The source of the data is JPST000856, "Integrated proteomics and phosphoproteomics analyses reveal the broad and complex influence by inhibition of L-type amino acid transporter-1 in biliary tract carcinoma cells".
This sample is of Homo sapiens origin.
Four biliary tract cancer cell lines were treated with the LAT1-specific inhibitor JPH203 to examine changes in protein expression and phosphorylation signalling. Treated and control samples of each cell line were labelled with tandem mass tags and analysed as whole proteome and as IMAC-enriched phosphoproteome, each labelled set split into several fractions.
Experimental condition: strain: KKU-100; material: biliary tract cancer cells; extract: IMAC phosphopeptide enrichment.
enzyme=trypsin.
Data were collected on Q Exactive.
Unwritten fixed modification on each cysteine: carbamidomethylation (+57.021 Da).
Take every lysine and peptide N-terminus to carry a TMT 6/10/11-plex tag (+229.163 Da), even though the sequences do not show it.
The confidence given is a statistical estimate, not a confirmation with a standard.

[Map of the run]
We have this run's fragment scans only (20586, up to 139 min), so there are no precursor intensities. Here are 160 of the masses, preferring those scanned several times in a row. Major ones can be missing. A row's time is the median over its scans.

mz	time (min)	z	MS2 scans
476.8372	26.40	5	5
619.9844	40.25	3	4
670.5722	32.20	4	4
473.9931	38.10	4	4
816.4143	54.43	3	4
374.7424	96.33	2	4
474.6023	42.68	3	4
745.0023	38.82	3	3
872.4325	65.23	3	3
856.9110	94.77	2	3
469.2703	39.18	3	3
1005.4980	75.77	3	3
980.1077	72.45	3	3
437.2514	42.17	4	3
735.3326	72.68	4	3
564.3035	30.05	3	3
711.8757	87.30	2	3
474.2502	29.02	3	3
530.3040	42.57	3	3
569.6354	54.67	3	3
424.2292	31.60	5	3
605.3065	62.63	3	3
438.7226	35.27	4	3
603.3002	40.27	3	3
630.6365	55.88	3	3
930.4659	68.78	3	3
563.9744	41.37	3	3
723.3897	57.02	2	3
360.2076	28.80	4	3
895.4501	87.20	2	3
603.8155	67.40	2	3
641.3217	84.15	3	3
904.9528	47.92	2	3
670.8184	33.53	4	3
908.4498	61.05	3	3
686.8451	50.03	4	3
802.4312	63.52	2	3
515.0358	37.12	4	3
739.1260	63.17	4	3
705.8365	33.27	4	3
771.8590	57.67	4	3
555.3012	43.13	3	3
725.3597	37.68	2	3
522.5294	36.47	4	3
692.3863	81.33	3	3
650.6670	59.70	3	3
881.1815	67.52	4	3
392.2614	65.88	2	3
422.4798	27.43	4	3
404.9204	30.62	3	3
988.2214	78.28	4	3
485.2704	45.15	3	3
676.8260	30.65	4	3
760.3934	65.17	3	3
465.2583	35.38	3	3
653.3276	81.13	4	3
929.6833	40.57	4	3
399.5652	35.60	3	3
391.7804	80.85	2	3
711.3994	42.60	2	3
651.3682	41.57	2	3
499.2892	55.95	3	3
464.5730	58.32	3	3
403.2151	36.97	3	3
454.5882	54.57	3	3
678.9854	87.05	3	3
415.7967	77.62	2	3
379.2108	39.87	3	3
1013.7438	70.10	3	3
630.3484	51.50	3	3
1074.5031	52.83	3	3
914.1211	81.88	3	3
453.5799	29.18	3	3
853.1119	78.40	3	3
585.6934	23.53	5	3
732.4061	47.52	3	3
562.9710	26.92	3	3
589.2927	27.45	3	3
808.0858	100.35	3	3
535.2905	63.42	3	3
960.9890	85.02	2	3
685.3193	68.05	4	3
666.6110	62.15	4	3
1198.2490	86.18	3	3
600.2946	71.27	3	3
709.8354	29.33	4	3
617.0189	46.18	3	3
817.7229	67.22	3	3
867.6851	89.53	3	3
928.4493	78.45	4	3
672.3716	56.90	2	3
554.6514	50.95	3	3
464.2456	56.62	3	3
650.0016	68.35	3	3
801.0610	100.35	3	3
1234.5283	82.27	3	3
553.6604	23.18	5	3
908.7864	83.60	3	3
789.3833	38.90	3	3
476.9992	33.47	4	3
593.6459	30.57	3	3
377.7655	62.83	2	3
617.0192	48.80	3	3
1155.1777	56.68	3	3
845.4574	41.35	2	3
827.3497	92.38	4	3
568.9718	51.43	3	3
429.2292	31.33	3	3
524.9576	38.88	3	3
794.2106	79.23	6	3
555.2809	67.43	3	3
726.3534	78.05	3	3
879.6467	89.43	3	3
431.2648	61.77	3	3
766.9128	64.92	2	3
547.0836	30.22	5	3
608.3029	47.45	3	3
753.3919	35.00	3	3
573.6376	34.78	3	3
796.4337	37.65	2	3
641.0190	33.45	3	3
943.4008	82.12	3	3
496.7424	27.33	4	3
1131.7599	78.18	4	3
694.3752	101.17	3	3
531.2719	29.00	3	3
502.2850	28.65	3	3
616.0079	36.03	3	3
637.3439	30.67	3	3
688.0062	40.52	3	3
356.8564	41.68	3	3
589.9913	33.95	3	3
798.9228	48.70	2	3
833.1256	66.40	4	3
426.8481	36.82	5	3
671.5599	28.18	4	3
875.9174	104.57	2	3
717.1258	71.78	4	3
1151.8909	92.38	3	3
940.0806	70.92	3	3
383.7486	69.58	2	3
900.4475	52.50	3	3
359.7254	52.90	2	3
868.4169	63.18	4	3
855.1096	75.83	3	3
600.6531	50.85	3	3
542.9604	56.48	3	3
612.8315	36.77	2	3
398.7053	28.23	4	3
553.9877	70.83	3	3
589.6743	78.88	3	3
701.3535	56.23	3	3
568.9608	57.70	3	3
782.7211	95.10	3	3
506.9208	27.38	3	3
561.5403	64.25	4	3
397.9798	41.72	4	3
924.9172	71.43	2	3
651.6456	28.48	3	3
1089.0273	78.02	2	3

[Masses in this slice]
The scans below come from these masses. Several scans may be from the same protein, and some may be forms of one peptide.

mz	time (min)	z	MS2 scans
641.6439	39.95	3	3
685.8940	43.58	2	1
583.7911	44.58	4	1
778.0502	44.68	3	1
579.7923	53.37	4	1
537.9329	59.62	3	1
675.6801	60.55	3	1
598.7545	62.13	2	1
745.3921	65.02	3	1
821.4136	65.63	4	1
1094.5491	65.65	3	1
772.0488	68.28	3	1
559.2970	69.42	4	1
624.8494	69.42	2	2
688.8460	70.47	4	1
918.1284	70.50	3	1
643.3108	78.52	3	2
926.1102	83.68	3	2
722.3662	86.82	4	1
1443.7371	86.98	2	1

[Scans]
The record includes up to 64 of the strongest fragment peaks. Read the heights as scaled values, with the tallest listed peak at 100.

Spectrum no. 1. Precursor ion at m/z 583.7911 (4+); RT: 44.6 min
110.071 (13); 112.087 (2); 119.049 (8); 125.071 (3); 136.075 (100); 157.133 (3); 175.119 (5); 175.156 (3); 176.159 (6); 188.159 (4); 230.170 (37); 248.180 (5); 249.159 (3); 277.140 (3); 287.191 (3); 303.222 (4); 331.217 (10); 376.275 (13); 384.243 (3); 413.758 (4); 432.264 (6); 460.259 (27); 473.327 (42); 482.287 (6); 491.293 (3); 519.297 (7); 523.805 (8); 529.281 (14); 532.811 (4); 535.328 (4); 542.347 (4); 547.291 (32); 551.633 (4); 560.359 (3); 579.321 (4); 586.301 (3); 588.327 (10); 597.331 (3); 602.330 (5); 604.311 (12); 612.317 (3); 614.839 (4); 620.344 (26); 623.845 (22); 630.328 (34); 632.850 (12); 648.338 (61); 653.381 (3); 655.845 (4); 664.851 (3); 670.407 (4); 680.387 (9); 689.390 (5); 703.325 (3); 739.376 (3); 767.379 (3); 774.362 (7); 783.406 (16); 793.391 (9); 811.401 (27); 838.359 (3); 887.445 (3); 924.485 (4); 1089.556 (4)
Peak annotations:
376.275 → y(1) +K
473.327 → y(2) +P
331.217 → b(1) +T
460.259 → b(2) +E
547.291 → b(3) +S
648.338 → b(4) +T
811.401 → b(5) +Y
924.485 → b(6) +L
542.347 → y(3)-H3PO4
670.407 → y(4)-H3PO4
413.758 → y(5)-H3PO4++
482.287 → y(6)-H3PO4++
655.845 → y(9)-H3PO4++
529.281 → b(3)-H2O
630.328 → b(4)-H2O
793.391 → b(5)-H2O
303.222 → a(1)
432.264 → a(2)
519.297 → a(3)
620.344 → a(4)
783.406 → a(5)
110.071 → immonium H
112.087 → immonium R-NH3
136.075 → immonium Y
230.170 → cleaved tag
Candidate: TESTYLAEM(ox)HRQS(ph)PK (prob. 99%)
Protein: Protein Aster-B (GRAMD1B, Q3KR37)

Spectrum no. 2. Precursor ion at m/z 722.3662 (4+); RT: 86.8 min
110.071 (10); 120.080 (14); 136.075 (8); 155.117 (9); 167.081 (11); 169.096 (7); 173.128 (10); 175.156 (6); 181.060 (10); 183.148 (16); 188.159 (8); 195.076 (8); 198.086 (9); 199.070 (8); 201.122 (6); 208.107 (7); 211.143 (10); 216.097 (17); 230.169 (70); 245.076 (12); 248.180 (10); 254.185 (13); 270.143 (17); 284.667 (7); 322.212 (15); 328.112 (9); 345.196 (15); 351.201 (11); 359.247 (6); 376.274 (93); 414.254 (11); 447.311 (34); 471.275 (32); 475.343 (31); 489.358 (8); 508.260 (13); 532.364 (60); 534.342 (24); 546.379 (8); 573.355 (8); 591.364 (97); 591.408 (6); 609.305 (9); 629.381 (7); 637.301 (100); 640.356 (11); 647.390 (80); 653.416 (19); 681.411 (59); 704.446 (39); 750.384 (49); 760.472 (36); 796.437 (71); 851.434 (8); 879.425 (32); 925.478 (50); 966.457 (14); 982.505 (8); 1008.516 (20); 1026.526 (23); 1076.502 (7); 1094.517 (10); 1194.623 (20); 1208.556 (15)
Peak annotations:
376.274 → y(1) +K
447.311 → y(2) +A
534.342 → y(3) +S
591.364 → y(4) +G
704.446 → y(5) +L
345.196 → b(1) +D
508.260 → b(2) +Y
637.301 → b(3) +E
750.384 → b(4) +I
879.425 → b(5) +E
966.457 → b(6) +S
1094.517 → b(7) +Q
1208.556 → b(8) +N
359.247 → y(1)-NH3
573.355 → y(4)-H2O
1076.502 → b(7)-H2O
609.305 → a(3)
851.434 → a(5)
198.086 → int. GSA-H2O
216.097 → int. GSA
136.075 → immonium Y
230.169 → cleaved tag
Candidate: DYEIESQNPLAS(ph)PTNTLLGSAK (prob. 75%) / DYEIESQNPLASPT(ph)NTLLGSAK (prob. 10%) / DYEIESQNPLASPTNT(ph)LLGSAK (prob. 10%)
The site of the modification is ambiguous.
Protein: FMR1-interacting protein NUFIP2 (NUFIP2, Q7Z417)

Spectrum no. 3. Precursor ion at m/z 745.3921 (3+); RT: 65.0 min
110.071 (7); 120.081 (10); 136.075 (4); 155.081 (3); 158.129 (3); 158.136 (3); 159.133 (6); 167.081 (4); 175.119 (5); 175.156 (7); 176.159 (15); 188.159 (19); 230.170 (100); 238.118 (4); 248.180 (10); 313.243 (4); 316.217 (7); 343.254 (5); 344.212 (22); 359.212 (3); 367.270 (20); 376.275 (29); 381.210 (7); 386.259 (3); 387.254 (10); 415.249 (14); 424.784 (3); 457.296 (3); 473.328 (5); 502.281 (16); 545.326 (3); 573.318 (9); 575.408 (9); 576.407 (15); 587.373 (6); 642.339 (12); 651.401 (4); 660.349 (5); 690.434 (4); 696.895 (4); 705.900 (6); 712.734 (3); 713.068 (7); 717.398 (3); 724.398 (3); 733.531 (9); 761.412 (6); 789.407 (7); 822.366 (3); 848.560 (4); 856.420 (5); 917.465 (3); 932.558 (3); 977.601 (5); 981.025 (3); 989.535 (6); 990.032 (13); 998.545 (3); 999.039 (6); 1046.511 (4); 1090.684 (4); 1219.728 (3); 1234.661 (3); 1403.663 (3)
Peak annotations:
376.275 → y(1) +K
733.531 → y(2) +K
367.270 → y(2)++
848.560 → y(3) +D
424.784 → y(3)++
977.601 → y(4) +E
1090.684 → y(5) +L
1219.728 → y(6) +E
344.212 → b(1) +N
415.249 → b(2) +A
502.281 → b(3) +S
573.318 → b(4) +A
642.339 → b(5)-H3PO4
789.407 → b(6)-H3PO4
917.465 → b(7)-H3PO4
1046.511 → b(8)-H3PO4
1403.663 → b(11)-H3PO4
316.217 → a(1)
387.254 → a(2)
545.326 → a(4)
712.734 → precursor-H3PO4+++
120.081 → immonium F
230.170 → cleaved tag
713.068 → precursor-H3PO4+++ isotope
Candidate: NASAS(ph)FQELEDKK (prob. 99%)
Protein: DnaJ homolog subfamily C member 2 (DNAJC2, Q99543)

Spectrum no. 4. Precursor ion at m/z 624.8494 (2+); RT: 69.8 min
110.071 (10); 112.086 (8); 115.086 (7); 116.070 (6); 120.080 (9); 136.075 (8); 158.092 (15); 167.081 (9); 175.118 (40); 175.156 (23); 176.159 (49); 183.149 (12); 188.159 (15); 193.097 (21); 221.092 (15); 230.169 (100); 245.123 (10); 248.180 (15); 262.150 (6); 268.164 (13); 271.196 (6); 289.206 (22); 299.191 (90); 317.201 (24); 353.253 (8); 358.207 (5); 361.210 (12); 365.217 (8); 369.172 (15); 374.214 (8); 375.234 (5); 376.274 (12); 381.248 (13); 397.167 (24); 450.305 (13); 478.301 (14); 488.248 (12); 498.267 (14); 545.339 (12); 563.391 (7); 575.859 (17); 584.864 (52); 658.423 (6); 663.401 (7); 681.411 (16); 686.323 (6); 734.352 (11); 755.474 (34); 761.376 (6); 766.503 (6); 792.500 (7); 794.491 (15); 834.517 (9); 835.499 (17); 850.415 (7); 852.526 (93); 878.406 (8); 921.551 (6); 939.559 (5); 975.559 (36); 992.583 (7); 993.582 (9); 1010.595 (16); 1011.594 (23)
Peak annotations:
175.118 → y(1) +R
262.150 → y(2) +S
375.234 → y(3) +I
545.339 → y(5) +GL
658.423 → y(6) +L
755.474 → y(7) +P
852.526 → y(8) +P
397.167 → b(1) +S(ph)
761.376 → b(5)
158.092 → y(1)-NH3
245.123 → y(2)-NH3
358.207 → y(3)-NH3
834.517 → y(8)-H2O
835.499 → y(8)-NH3
663.401 → b(5)-H3PO4
369.172 → a(1)
575.859 → precursor-H3PO4++
268.164 → int. PLG
365.217 → int. PPLG
381.248 → int. PLGL
478.301 → int. PPLGL
112.086 → immonium R-NH3
230.169 → cleaved tag
Candidate: S(ph)PPLGLISR (prob. 99%)
Protein: Mitogen-activated protein kinase kinase kinase 11 (MAP3K11, Q16584)

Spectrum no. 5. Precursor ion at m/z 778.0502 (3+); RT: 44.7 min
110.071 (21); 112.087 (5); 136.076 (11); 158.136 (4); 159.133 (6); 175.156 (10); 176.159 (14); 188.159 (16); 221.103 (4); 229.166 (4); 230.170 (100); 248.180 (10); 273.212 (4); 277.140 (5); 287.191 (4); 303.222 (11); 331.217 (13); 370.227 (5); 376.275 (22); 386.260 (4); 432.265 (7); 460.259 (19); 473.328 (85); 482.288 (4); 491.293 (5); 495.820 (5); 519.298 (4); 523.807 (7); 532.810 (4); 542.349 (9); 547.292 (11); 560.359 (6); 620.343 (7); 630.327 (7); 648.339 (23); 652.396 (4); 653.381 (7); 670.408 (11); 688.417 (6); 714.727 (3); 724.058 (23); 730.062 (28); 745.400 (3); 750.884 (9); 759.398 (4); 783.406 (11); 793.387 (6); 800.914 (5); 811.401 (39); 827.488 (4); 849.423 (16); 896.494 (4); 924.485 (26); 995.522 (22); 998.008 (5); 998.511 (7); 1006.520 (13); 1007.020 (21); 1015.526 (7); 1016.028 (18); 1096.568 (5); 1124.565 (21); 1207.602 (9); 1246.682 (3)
The same neutral mass as scan 1, at another charge and at about the same time. The peaks in common include that scan's b(1), b(2), b(3), b(4), b(5), b(6), y(1) and y(2).
Peak annotations:
376.275 → y(1) +K
473.328 → y(2) +P
331.217 → b(1) +T
460.259 → b(2) +E
547.292 → b(3) +S
648.339 → b(4) +T
811.401 → b(5) +Y
924.485 → b(6) +L
995.522 → b(7) +A
1124.565 → b(8) +E
542.349 → y(3)-H3PO4
670.408 → y(4)-H3PO4
482.288 → y(6)-H3PO4++
630.327 → b(4)-H2O
793.387 → b(5)-H2O
1207.602 → b(9)-CH4SO
303.222 → a(1)
432.265 → a(2)
519.298 → a(3)
620.343 → a(4)
783.406 → a(5)
896.494 → a(6)
1096.568 → a(8)
110.071 → immonium H
112.087 → immonium R-NH3
136.076 → immonium Y
230.170 → cleaved tag
Candidate: TESTYLAEM(ox)HRQS(ph)PK (prob. 99%)
Protein: Protein Aster-B (GRAMD1B, Q3KR37)

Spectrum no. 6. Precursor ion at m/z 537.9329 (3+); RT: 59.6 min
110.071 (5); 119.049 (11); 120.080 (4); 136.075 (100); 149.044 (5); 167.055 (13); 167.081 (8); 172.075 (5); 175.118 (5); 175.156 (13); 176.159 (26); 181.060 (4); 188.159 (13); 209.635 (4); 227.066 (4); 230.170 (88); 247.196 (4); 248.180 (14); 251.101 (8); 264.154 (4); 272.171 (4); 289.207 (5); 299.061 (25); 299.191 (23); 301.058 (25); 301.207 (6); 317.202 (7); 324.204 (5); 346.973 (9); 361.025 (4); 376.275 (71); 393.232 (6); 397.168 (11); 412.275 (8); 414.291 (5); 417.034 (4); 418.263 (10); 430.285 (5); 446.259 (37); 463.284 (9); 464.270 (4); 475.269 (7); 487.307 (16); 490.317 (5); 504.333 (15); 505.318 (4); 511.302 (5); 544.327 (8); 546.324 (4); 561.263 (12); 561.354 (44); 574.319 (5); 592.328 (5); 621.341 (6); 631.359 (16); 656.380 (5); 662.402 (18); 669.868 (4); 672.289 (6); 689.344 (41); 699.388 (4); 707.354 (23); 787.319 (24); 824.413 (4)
Peak annotations:
376.275 → y(1) +K
504.333 → y(2) +Q
561.354 → y(3) +G
662.402 → y(4) +T
397.168 → b(1) +S(ph)
672.289 → b(3) +FQ
787.319 → b(4) +D
487.307 → y(2)-NH3
544.327 → y(3)-NH3
446.259 → b(2)-H3PO4
574.319 → b(3)-H3PO4
689.344 → b(4)-H3PO4
120.080 → immonium F
136.075 → immonium Y
230.170 → cleaved tag
Candidate: S(ph)FQDYTGQK (prob. 95%)
Protein: Zinc finger CCHC domain-containing protein 17 (ZCCHC17, Q9NP64)

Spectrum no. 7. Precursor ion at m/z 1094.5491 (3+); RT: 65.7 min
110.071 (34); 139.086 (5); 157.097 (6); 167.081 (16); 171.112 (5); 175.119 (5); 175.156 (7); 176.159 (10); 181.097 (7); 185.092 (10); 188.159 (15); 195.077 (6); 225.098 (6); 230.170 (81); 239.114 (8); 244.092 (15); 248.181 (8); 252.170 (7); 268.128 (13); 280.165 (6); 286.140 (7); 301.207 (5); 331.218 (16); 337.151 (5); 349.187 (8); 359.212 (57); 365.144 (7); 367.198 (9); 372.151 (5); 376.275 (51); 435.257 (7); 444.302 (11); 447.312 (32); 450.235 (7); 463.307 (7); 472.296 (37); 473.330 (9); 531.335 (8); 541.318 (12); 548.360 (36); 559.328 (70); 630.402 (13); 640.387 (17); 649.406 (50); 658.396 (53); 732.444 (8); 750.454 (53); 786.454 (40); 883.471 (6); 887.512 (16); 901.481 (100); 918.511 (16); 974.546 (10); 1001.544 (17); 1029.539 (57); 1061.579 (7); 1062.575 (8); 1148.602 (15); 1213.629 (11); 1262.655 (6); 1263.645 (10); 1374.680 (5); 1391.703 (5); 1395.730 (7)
Peak annotations:
376.275 → y(1) +K
447.312 → y(2) +A
548.360 → y(3) +T
649.406 → y(4) +T
750.454 → y(5) +T
887.512 → y(6) +H
974.546 → y(7) +S
1061.579 → y(8) +S
1148.602 → y(9) +S
1262.655 → y(10) +N
359.212 → b(1) +E
472.296 → b(2) +L
559.328 → b(3) +S
658.396 → b(4) +V
786.454 → b(5) +Q
901.481 → b(6) +D
1029.539 → b(7) +Q
1213.629 → b(9) +PS
732.444 → y(5)-H2O
435.257 → y(6)-H2O++
541.318 → b(3)-H2O
640.387 → b(4)-H2O
883.471 → b(6)-H2O
1395.730 → b(11)-H3PO4
331.218 → a(1)
444.302 → a(2)
531.335 → a(3)
630.402 → a(4)
1001.544 → a(7)
157.097 → int. PS-CO
167.081 → int. PS-H2O
185.092 → int. PS
225.098 → int. SH
239.114 → int. HT
244.092 → int. QD
268.128 → int. PTS-H2O
286.140 → int. PTS
372.151 → int. QDQ
110.071 → immonium H
230.170 → cleaved tag
1062.575 → y(8) isotope
Candidate: ELSVQDQPSLS(ph)PTSLQNSSSHTTTAK (prob. 70%) / ELSVQDQPSLSPTS(ph)LQNSSSHTTTAK (prob. 15%) / ELSVQDQPSLSPT(ph)SLQNSSSHTTTAK (prob. 10%)
The site of the modification is ambiguous.
Protein: CCR4-NOT transcription complex subunit 4 (CNOT4, O95628)

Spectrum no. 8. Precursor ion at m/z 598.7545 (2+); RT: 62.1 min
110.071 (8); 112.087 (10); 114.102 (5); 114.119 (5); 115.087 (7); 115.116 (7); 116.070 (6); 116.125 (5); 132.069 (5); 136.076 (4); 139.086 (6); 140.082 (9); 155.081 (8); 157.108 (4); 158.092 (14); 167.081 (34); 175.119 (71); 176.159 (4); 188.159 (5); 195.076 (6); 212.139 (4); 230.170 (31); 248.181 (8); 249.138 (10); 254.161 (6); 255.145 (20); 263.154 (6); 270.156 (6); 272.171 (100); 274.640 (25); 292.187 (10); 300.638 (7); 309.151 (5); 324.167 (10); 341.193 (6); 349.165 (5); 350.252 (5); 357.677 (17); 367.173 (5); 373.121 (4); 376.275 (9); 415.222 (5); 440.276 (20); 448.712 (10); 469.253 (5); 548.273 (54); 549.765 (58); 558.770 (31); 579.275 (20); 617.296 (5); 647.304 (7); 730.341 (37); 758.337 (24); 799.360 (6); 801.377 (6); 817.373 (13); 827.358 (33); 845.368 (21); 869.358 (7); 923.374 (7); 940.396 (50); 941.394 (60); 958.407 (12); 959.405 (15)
Peak annotations:
175.119 → y(1) +R
272.171 → y(2) +P
758.337 → b(4)
157.108 → y(1)-H2O
158.092 → y(1)-NH3
254.161 → y(2)-H2O
255.145 → y(2)-NH3
341.193 → y(3)-H3PO4
827.358 → b(5)-H3PO4
730.341 → a(4)
549.765 → precursor-H3PO4++
112.087 → immonium R-NH3
230.170 → cleaved tag
Candidate: LS(ph)TM(ox)S(ph)PR (prob. 55%) / LST(ph)M(ox)S(ph)PR (prob. 40%)
The site of the modification is ambiguous.
Protein: MORC family CW-type zinc finger protein 4 (MORC4, Q8TE76)

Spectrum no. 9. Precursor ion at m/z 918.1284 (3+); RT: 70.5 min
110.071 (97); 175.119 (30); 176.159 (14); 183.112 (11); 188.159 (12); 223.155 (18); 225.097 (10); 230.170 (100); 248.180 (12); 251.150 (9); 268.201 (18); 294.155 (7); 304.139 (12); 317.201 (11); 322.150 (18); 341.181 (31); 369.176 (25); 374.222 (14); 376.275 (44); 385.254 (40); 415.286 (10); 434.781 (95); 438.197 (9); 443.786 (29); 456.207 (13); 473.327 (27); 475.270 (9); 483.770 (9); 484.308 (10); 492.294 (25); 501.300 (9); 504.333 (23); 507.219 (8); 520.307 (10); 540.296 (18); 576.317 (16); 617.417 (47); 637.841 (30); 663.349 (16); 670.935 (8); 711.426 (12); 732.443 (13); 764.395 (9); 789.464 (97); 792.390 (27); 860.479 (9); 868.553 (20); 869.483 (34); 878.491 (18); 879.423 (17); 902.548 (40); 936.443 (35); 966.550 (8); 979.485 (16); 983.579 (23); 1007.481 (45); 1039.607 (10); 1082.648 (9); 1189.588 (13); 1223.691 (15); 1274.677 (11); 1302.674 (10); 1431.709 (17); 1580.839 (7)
Peak annotations:
376.275 → y(1) +K
504.333 → y(2) +Q
617.417 → y(3) +L
732.443 → y(4) +D
789.464 → y(5) +G
902.548 → y(6) +I
1039.607 → y(7) +H
520.307 → y(7)++
1223.691 → y(9) +PS
317.201 → b(1) +S
374.222 → b(2) +G
475.270 → b(3) +T
576.317 → b(4) +T
663.349 → b(5) +S
792.390 → b(6) +E
879.423 → b(7) +S
936.443 → b(8) +G
1007.481 → b(9) +A
1189.588 → b(11)-H3PO4
1302.674 → b(12)-H3PO4
1431.709 → b(13)-H3PO4
764.395 → a(6)
979.485 → a(9)
223.155 → int. HI-CO
225.097 → int. SH
251.150 → int. HI
304.139 → int. PSH-H2O
322.150 → int. PSH
110.071 → immonium H
230.170 → cleaved tag
Candidate: SGTTSESGALS(ph)LEPSHIGDLQK (prob. 99%)
Protein: FMR1-interacting protein NUFIP2 (NUFIP2, Q7Z417)

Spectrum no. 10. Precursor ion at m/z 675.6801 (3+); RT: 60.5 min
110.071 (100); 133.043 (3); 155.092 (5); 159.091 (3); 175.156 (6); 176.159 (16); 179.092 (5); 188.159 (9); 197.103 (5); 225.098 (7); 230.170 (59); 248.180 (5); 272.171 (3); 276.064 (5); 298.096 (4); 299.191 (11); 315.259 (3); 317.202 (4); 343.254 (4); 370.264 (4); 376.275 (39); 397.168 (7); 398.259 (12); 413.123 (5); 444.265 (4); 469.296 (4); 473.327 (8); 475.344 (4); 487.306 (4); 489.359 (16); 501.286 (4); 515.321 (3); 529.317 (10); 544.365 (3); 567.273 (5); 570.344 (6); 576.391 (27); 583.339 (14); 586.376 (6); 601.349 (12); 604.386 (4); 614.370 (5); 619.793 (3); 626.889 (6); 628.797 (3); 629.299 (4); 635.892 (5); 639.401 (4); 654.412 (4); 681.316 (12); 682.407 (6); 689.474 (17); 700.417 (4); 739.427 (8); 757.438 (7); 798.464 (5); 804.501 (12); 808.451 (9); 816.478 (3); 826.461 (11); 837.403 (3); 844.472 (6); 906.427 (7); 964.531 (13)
Peak annotations:
376.275 → y(1) +K
489.359 → y(2) +L
576.391 → y(3) +S
689.474 → y(4) +L
804.501 → y(5) +D
964.531 → y(6) +C
397.168 → b(1) +S(ph)
567.273 → b(3) +VA
681.316 → b(4) +N
837.403 → b(6) +VG
398.259 → b(2)-H3PO4
469.296 → b(3)-H3PO4
583.339 → b(4)-H3PO4
682.407 → b(5)-H3PO4
739.427 → b(6)-H3PO4
826.461 → b(7)-H3PO4
906.427 → b(7)-H2O
619.793 → b(10)-H3PO4++
197.103 → int. SH-CO
225.098 → int. SH
276.064 → int. CD
298.096 → int. HC
413.123 → int. HCD
110.071 → immonium H
133.043 → immonium C(cam)
230.170 → cleaved tag
Candidate: S(ph)VANVGSHCDLSLK (prob. 99%)
Protein: Filamin-A (FLNA, P21333)

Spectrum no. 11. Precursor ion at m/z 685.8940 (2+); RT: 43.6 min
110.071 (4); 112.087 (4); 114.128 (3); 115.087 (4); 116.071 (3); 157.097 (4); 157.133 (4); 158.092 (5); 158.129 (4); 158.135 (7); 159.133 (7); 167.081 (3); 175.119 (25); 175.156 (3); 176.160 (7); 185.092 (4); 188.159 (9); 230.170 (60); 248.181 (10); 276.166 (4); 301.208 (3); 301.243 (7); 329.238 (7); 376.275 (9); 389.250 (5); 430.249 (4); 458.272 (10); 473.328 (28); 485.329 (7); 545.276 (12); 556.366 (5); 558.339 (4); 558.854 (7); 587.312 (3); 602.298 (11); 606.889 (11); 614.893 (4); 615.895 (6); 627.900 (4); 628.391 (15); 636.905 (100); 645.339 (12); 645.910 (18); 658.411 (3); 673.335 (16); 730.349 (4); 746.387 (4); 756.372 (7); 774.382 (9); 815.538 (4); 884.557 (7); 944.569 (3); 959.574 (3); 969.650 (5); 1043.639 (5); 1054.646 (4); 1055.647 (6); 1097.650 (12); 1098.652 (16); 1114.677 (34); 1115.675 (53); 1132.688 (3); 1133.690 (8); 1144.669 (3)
Peak annotations:
175.119 → y(1) +R
276.166 → y(2) +T
389.250 → y(3) +I
329.238 → b(1) +V
815.538 → b(3) +KE
158.092 → y(1)-NH3
458.272 → y(4)-H3PO4
587.312 → y(5)-H3PO4
944.569 → y(6)-H3PO4
884.557 → b(4)-H3PO4
301.243 → a(1)
636.905 → precursor-H3PO4++
112.087 → immonium R-NH3
230.170 → cleaved tag
Candidate: VKES(ph)ITR (prob. 95%)
Protein: Filamin-A (FLNA, P21333) (or a close relative)

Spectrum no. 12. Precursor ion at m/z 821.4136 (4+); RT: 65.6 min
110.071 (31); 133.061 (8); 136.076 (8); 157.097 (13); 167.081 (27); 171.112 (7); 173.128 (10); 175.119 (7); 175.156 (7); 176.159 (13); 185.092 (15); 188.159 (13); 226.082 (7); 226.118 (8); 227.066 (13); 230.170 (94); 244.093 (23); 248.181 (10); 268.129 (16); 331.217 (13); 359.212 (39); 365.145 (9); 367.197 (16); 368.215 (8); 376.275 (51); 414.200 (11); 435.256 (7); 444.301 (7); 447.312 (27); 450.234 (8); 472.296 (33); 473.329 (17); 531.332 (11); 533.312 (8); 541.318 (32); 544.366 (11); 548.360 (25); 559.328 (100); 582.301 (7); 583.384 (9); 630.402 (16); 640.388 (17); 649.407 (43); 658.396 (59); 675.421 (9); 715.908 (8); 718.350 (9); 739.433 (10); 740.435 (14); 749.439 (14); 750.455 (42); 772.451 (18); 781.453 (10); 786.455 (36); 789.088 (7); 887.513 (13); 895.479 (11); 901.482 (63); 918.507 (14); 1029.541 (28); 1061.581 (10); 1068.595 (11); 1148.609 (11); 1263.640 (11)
Peak annotations:
376.275 → y(1) +K
447.312 → y(2) +A
548.360 → y(3) +T
649.407 → y(4) +T
750.455 → y(5) +T
887.513 → y(6) +H
1061.581 → y(8) +SS
1148.609 → y(9) +S
359.212 → b(1) +E
472.296 → b(2) +L
559.328 → b(3) +S
658.396 → b(4) +V
786.455 → b(5) +Q
901.482 → b(6) +D
1029.541 → b(7) +Q
435.256 → y(6)-H2O++
1263.640 → y(22)-H3PO4++
541.318 → b(3)-H2O
640.388 → b(4)-H2O
331.217 → a(1)
444.301 → a(2)
531.332 → a(3)
630.402 → a(4)
157.097 → int. PS-CO
167.081 → int. PS-H2O
185.092 → int. PS
226.118 → int. QP
244.093 → int. QD
110.071 → immonium H
230.170 → cleaved tag
Candidate: ELSVQDQPSLS(ph)PTSLQNSSSHTTTAK as its M+1 isotope (prob. 50%) / ELSVQDQPS(ph)LSPTSLQNSSSHTTTAK as its M+1 isotope (prob. 15%) / ELSVQDQPSLSPTS(ph)LQNSSSHTTTAK as its M+1 isotope (prob. 10%) / ELSVQDQPS(ph)LSPTSLQN(deam)SSSHTTTAK (prob. 10%)
Protein: CCR4-NOT transcription complex subunit 4 (CNOT4, O95628)

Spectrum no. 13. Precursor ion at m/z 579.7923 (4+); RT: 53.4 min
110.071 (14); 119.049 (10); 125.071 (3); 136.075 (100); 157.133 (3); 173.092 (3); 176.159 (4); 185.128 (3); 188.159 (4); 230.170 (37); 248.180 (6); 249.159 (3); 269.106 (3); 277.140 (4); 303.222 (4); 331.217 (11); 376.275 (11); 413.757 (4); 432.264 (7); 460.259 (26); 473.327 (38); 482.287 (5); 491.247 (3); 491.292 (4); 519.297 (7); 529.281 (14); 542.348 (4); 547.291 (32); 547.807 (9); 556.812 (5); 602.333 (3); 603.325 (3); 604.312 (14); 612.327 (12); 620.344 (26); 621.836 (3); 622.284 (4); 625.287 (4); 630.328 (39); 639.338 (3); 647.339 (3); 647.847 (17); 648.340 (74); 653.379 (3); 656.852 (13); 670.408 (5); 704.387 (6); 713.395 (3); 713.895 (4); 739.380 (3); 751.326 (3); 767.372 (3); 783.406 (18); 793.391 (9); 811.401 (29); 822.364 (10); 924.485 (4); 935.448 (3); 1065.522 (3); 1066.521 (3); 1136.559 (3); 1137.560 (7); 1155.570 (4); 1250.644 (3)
Compared with scan 5, this peptide measures about 15.99 Da lighter. Shared peaks include scan 5's b(1), b(2), b(3), b(4), b(5), b(6), y(1) and y(2).
Peak annotations:
376.275 → y(1) +K
473.327 → y(2) +P
331.217 → b(1) +T
460.259 → b(2) +E
547.291 → b(3) +S
648.340 → b(4) +T
811.401 → b(5) +Y
924.485 → b(6) +L
542.348 → y(3)-H3PO4
670.408 → y(4)-H3PO4
413.757 → y(5)-H3PO4++
482.287 → y(6)-H3PO4++
547.807 → y(7)-H3PO4++
612.327 → y(8)-H3PO4++
647.847 → y(9)-H3PO4++
704.387 → y(10)-H3PO4++
529.281 → b(3)-H2O
630.328 → b(4)-H2O
793.391 → b(5)-H2O
303.222 → a(1)
432.264 → a(2)
519.297 → a(3)
620.344 → a(4)
783.406 → a(5)
157.133 → int. LA-CO
185.128 → int. LA
269.106 → int. MH
110.071 → immonium H
136.075 → immonium Y
230.170 → cleaved tag
Candidate: TESTYLAEMHRQS(ph)PK (prob. 99%)
Protein: Protein Aster-B (GRAMD1B, Q3KR37)

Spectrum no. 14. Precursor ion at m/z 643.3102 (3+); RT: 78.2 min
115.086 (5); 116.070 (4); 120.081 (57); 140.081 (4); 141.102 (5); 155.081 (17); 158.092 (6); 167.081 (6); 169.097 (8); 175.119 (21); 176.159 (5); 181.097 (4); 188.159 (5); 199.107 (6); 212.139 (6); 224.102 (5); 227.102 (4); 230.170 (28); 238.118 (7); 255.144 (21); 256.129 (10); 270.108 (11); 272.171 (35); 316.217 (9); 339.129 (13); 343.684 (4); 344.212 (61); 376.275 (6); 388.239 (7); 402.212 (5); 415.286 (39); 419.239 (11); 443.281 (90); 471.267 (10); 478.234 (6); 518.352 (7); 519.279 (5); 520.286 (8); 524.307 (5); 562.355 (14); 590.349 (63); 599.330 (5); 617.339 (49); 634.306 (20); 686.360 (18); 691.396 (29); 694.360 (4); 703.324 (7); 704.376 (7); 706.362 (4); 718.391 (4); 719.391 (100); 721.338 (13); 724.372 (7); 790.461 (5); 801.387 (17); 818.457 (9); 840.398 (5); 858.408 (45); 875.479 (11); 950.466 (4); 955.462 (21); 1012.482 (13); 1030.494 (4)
Peak annotations:
175.119 → y(1) +R
272.171 → y(2) +P
419.239 → y(3) +F
520.286 → y(4) +T
617.339 → y(5) +P
344.212 → b(1) +N
443.281 → b(2) +V
590.349 → b(3) +F
719.391 → b(4) +E
818.457 → b(5) +V
875.479 → b(6) +G
158.092 → y(1)-NH3
255.144 → y(2)-NH3
402.212 → y(3)-NH3
599.330 → y(5)-H2O
686.360 → y(6)-H3PO4
343.684 → y(6)-H3PO4++
801.387 → y(7)-H3PO4
858.408 → y(8)-H3PO4
955.462 → y(9)-H3PO4
478.234 → y(9)-H3PO4++
1012.482 → y(10)-H3PO4
316.217 → a(1)
415.286 → a(2)
562.355 → a(3)
691.396 → a(4)
790.461 → a(5)
155.081 → int. GP
181.097 → int. PT-H2O
199.107 → int. PT
270.108 → int. PGD
120.081 → immonium F
230.170 → cleaved tag
Candidate: NVFEVGPGDS(ph)PTFPR (prob. 99%)
Protein: Mitogen-activated protein kinase kinase kinase 11 (MAP3K11, Q16584)

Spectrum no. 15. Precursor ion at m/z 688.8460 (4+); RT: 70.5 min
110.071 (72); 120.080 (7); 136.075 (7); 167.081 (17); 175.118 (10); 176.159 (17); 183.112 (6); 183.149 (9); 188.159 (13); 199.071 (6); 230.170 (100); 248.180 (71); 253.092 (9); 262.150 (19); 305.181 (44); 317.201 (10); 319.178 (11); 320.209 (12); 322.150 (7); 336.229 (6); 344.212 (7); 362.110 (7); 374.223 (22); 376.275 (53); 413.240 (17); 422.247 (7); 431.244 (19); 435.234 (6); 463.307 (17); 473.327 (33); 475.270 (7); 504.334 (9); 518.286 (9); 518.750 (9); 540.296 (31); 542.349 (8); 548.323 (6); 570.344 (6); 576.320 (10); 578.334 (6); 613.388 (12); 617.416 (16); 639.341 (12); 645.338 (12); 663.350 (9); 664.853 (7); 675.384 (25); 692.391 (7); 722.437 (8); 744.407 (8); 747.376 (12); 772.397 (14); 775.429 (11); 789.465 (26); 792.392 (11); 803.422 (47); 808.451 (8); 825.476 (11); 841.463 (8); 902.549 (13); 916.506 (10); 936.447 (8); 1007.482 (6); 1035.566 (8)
Peak annotations:
376.275 → y(1) +K
504.334 → y(2) +Q
617.416 → y(3) +L
789.465 → y(5) +GD
902.549 → y(6) +I
317.201 → b(1) +S
374.223 → b(2) +G
475.270 → b(3) +T
576.320 → b(4) +T
663.350 → b(5) +S
792.392 → b(6) +E
936.447 → b(8) +SG
1007.482 → b(9) +A
645.338 → b(5)-H2O
548.323 → a(4)
322.150 → int. PSH
435.234 → int. PSHI
110.071 → immonium H
230.170 → cleaved tag
Candidate: SGTTSESGALS(ph)LEPSHIGDLQK (prob. 50%) / SGTTSESGALSLEPS(ph)HIGDLQK (prob. 40%)
The site of the modification is ambiguous.
Protein: FMR1-interacting protein NUFIP2 (NUFIP2, Q7Z417)

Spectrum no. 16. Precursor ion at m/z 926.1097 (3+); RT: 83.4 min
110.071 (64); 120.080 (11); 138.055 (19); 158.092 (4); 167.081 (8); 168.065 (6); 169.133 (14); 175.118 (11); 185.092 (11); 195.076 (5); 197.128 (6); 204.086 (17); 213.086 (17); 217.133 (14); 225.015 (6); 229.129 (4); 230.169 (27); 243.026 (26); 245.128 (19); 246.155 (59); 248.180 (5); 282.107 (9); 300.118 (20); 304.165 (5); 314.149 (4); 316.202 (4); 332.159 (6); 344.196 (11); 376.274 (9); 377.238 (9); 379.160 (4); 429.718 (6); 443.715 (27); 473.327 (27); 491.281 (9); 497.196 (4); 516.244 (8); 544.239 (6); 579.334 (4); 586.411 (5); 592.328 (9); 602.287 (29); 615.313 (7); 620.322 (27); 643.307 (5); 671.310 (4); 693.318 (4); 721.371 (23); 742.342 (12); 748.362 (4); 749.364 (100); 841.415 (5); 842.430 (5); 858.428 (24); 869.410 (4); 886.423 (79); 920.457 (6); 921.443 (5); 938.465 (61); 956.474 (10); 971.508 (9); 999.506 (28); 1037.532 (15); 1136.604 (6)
Peak annotations:
175.118 → y(1) +R
246.155 → y(2) +A
602.287 → y(6)
377.238 → b(1) +F
491.281 → b(2) +N
620.322 → b(3) +E
749.364 → b(4) +E
886.423 → b(5) +H
443.715 → b(5)++
999.506 → b(6) +I
158.092 → y(1)-NH3
229.129 → y(2)-NH3
671.310 → y(7)-H3PO4
742.342 → y(8)-H3PO4
841.415 → y(9)-H3PO4
938.465 → y(10)-H3PO4
1037.532 → y(11)-H3PO4
1136.604 → y(12)-H3PO4
592.328 → a(3)
721.371 → a(4)
858.428 → a(5)
971.508 → a(6)
167.081 → int. SP-H2O
169.133 → int. VP-CO
185.092 → int. SP
197.128 → int. VP
213.086 → int. PD
217.133 → int. PF-CO
245.128 → int. PF
282.107 → int. PDS-H2O
300.118 → int. PDS
314.149 → int. SPF-H2O
332.159 → int. SPF
344.196 → int. PFV
544.239 → int. PDSPF
643.307 → int. PDSPFV
110.071 → immonium H
120.080 → immonium F
230.169 → cleaved tag
Candidate: FNEEHIPDSPFVVPVAS(ph)PSGDAR (prob. 99%)
Protein: Filamin-A (FLNA, P21333)

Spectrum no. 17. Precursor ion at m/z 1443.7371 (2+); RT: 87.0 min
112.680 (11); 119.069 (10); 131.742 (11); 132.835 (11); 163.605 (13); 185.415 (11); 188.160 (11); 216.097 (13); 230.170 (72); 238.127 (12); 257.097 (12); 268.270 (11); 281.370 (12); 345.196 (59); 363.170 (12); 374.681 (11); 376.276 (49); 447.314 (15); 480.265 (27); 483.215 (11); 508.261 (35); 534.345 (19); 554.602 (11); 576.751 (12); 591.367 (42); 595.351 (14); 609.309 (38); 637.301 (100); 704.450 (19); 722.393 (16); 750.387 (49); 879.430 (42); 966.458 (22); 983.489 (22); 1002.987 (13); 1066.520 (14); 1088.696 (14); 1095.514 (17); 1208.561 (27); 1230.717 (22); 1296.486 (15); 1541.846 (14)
Peak annotations:
376.276 → y(1) +K
447.314 → y(2) +A
534.345 → y(3) +S
591.367 → y(4) +G
704.450 → y(5) +L
1230.717 → y(10)
345.196 → b(1) +D
508.261 → b(2) +Y
637.301 → b(3) +E
750.387 → b(4) +I
879.430 → b(5) +E
966.458 → b(6) +S
1208.561 → b(8) +QN
480.265 → a(2)
609.309 → a(3)
722.393 → a(4)
216.097 → int. SQ
230.170 → cleaved tag
Candidate: DYEIESQNPLAS(ph)PTNTLLGSAK (prob. 95%)
Protein: FMR1-interacting protein NUFIP2 (NUFIP2, Q7Z417)

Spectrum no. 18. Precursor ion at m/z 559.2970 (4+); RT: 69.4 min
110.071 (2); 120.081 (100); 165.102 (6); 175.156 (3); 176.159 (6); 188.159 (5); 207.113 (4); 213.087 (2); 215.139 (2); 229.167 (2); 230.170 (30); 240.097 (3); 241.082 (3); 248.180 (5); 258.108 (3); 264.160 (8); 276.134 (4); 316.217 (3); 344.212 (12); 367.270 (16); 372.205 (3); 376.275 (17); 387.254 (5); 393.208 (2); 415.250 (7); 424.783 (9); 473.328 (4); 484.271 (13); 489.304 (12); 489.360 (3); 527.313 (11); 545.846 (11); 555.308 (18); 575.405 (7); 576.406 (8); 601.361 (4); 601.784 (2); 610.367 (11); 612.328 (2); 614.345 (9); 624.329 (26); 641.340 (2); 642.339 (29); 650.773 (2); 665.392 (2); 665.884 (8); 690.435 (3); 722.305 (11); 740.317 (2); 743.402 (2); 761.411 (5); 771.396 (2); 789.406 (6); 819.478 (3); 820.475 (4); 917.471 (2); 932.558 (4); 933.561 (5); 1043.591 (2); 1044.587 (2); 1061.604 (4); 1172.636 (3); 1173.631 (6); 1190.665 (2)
The same neutral mass as scan 3, at another charge, but 4 min later. A modification may sit on another residue here, which would move the fragments between the two sites. Recurring here: that scan's b(1), b(2), y(1), y(2)++ and y(3)++.
Peak annotations:
376.275 → y(1) +K
367.270 → y(2)++ +K
424.783 → y(3)++ +D
489.304 → y(4)++ +E
545.846 → y(5)++ +L
610.367 → y(6)++ +E
344.212 → b(1) +N
415.250 → b(2) +A
740.317 → b(5) +S(ph)AS
601.361 → y(6)-H2O++
665.392 → y(7)-H2O++
665.884 → y(7)-NH3++
484.271 → b(3)-H3PO4
555.308 → b(4)-H3PO4
642.339 → b(5)-H3PO4
722.305 → b(5)-H2O
789.406 → b(6)-H3PO4
917.471 → b(7)-H3PO4
316.217 → a(1)
387.254 → a(2)
240.097 → int. QE-H2O
258.108 → int. QE
276.134 → int. FQ
120.081 → immonium F
230.170 → cleaved tag
Candidate: NAS(ph)ASFQELEDKK (prob. 98%)
Protein: DnaJ homolog subfamily C member 2 (DNAJC2, Q99543)

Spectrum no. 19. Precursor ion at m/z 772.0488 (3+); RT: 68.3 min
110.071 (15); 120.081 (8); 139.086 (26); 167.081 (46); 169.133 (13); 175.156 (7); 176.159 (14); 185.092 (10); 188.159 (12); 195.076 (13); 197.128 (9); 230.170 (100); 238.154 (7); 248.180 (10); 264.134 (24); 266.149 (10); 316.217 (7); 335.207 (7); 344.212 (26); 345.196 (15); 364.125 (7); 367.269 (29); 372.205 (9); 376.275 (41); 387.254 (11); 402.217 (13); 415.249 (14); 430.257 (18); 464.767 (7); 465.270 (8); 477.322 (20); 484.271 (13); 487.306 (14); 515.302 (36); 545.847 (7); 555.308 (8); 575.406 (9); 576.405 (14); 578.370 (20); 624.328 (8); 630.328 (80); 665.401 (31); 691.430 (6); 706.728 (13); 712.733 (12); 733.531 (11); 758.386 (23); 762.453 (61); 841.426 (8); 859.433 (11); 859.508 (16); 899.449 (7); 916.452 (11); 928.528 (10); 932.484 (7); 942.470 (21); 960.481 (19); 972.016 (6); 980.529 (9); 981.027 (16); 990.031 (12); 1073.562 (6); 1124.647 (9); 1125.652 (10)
Compared with scan 18, this peptide measures about 79.97 Da heavier. Shared peaks include that scan's b(1), b(2), y(1), y(2)++ and y(5)++.
Peak annotations:
376.275 → y(1) +K
733.531 → y(2) +K
367.269 → y(2)++
545.847 → y(5)++ +LED
344.212 → b(1) +N
415.249 → b(2) +A
484.271 → b(3)-H3PO4
555.308 → b(4)-H3PO4
316.217 → a(1)
387.254 → a(2)
120.081 → immonium F
230.170 → cleaved tag
Candidate: NAS(ph)AS(ph)FQELEDKK (prob. 99%)
Protein: DnaJ homolog subfamily C member 2 (DNAJC2, Q99543)

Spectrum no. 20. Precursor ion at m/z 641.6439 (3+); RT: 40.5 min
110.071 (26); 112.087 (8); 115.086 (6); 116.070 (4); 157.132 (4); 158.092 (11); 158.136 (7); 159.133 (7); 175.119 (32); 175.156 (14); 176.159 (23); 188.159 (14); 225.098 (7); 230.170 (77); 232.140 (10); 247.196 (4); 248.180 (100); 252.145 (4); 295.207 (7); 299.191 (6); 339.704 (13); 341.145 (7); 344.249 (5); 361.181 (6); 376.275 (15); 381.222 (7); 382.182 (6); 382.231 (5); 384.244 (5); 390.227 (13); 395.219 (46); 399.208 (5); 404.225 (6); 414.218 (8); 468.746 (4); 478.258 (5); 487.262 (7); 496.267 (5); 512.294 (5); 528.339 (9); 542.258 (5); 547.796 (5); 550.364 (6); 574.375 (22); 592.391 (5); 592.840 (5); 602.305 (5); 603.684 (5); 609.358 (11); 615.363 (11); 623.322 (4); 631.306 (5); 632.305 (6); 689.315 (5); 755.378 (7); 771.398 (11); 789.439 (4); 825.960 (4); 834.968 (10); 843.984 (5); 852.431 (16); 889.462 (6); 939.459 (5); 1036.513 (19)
Peak annotations: none made
Candidate: not identified

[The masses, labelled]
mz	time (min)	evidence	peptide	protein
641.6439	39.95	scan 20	unlabelled	-
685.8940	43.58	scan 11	VKES(ph)ITR	FLNA (or a close relative)
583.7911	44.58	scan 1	TESTYLAEM(ox)HRQS(ph)PK	GRAMD1B
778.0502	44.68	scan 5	TESTYLAEM(ox)HRQS(ph)PK	GRAMD1B
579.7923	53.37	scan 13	TESTYLAEMHRQS(ph)PK	GRAMD1B
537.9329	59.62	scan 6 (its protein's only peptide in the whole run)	S(ph)FQDYTGQK	ZCCHC17 (rests on one peptide)
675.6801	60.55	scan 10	S(ph)VANVGSHCDLSLK	FLNA
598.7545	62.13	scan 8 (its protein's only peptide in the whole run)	LS(ph)TM(ox)S(ph)PR (site uncertain)	MORC4 (rests on one peptide)
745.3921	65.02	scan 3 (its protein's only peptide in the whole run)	NASAS(ph)FQELEDKK	DNAJC2 (rests on one peptide)
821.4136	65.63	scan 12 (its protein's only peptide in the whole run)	ELSVQDQPSLS(ph)PTSLQNSSSHTTTAK as its M+1 isotope (modification uncertain)	CNOT4 (rests on one peptide)
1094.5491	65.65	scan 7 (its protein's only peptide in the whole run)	ELSVQDQPSLS(ph)PTSLQNSSSHTTTAK (site uncertain)	CNOT4 (rests on one peptide)
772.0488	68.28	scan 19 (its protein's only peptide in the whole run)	NAS(ph)AS(ph)FQELEDKK	DNAJC2 (rests on one peptide)
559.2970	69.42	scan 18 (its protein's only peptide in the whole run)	NAS(ph)ASFQELEDKK	DNAJC2 (rests on one peptide)
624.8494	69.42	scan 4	S(ph)PPLGLISR	MAP3K11
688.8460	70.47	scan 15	SGTTSESGALS(ph)LEPSHIGDLQK (site uncertain)	NUFIP2
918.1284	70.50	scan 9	SGTTSESGALS(ph)LEPSHIGDLQK	NUFIP2
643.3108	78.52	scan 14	NVFEVGPGDS(ph)PTFPR	MAP3K11
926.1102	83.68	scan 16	FNEEHIPDSPFVVPVAS(ph)PSGDAR	FLNA
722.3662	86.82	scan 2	DYEIESQNPLAS(ph)PTNTLLGSAK (site uncertain)	NUFIP2
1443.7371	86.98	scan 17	DYEIESQNPLAS(ph)PTNTLLGSAK	NUFIP2

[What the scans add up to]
- Scans 2, 9, 15 and 17: 2 peptides of FMR1-interacting protein NUFIP2 (NUFIP2, Q7Z417). These scans cover residues 582-603 and 618-639 of its 695 residues.
- Scans 4 and 14: 2 peptides of Mitogen-activated protein kinase kinase kinase 11 (MAP3K11, Q16584). These scans cover residues 515-529 and 758-766 of its 847 residues.
- Scans 10, 11 and 16: 3 peptides of Filamin-A (FLNA, P21333). These scans cover residues 2140-2146, 2152-2165 and 2311-2333 of its 2647 residues. 1 of the peptides could also come from a close relative.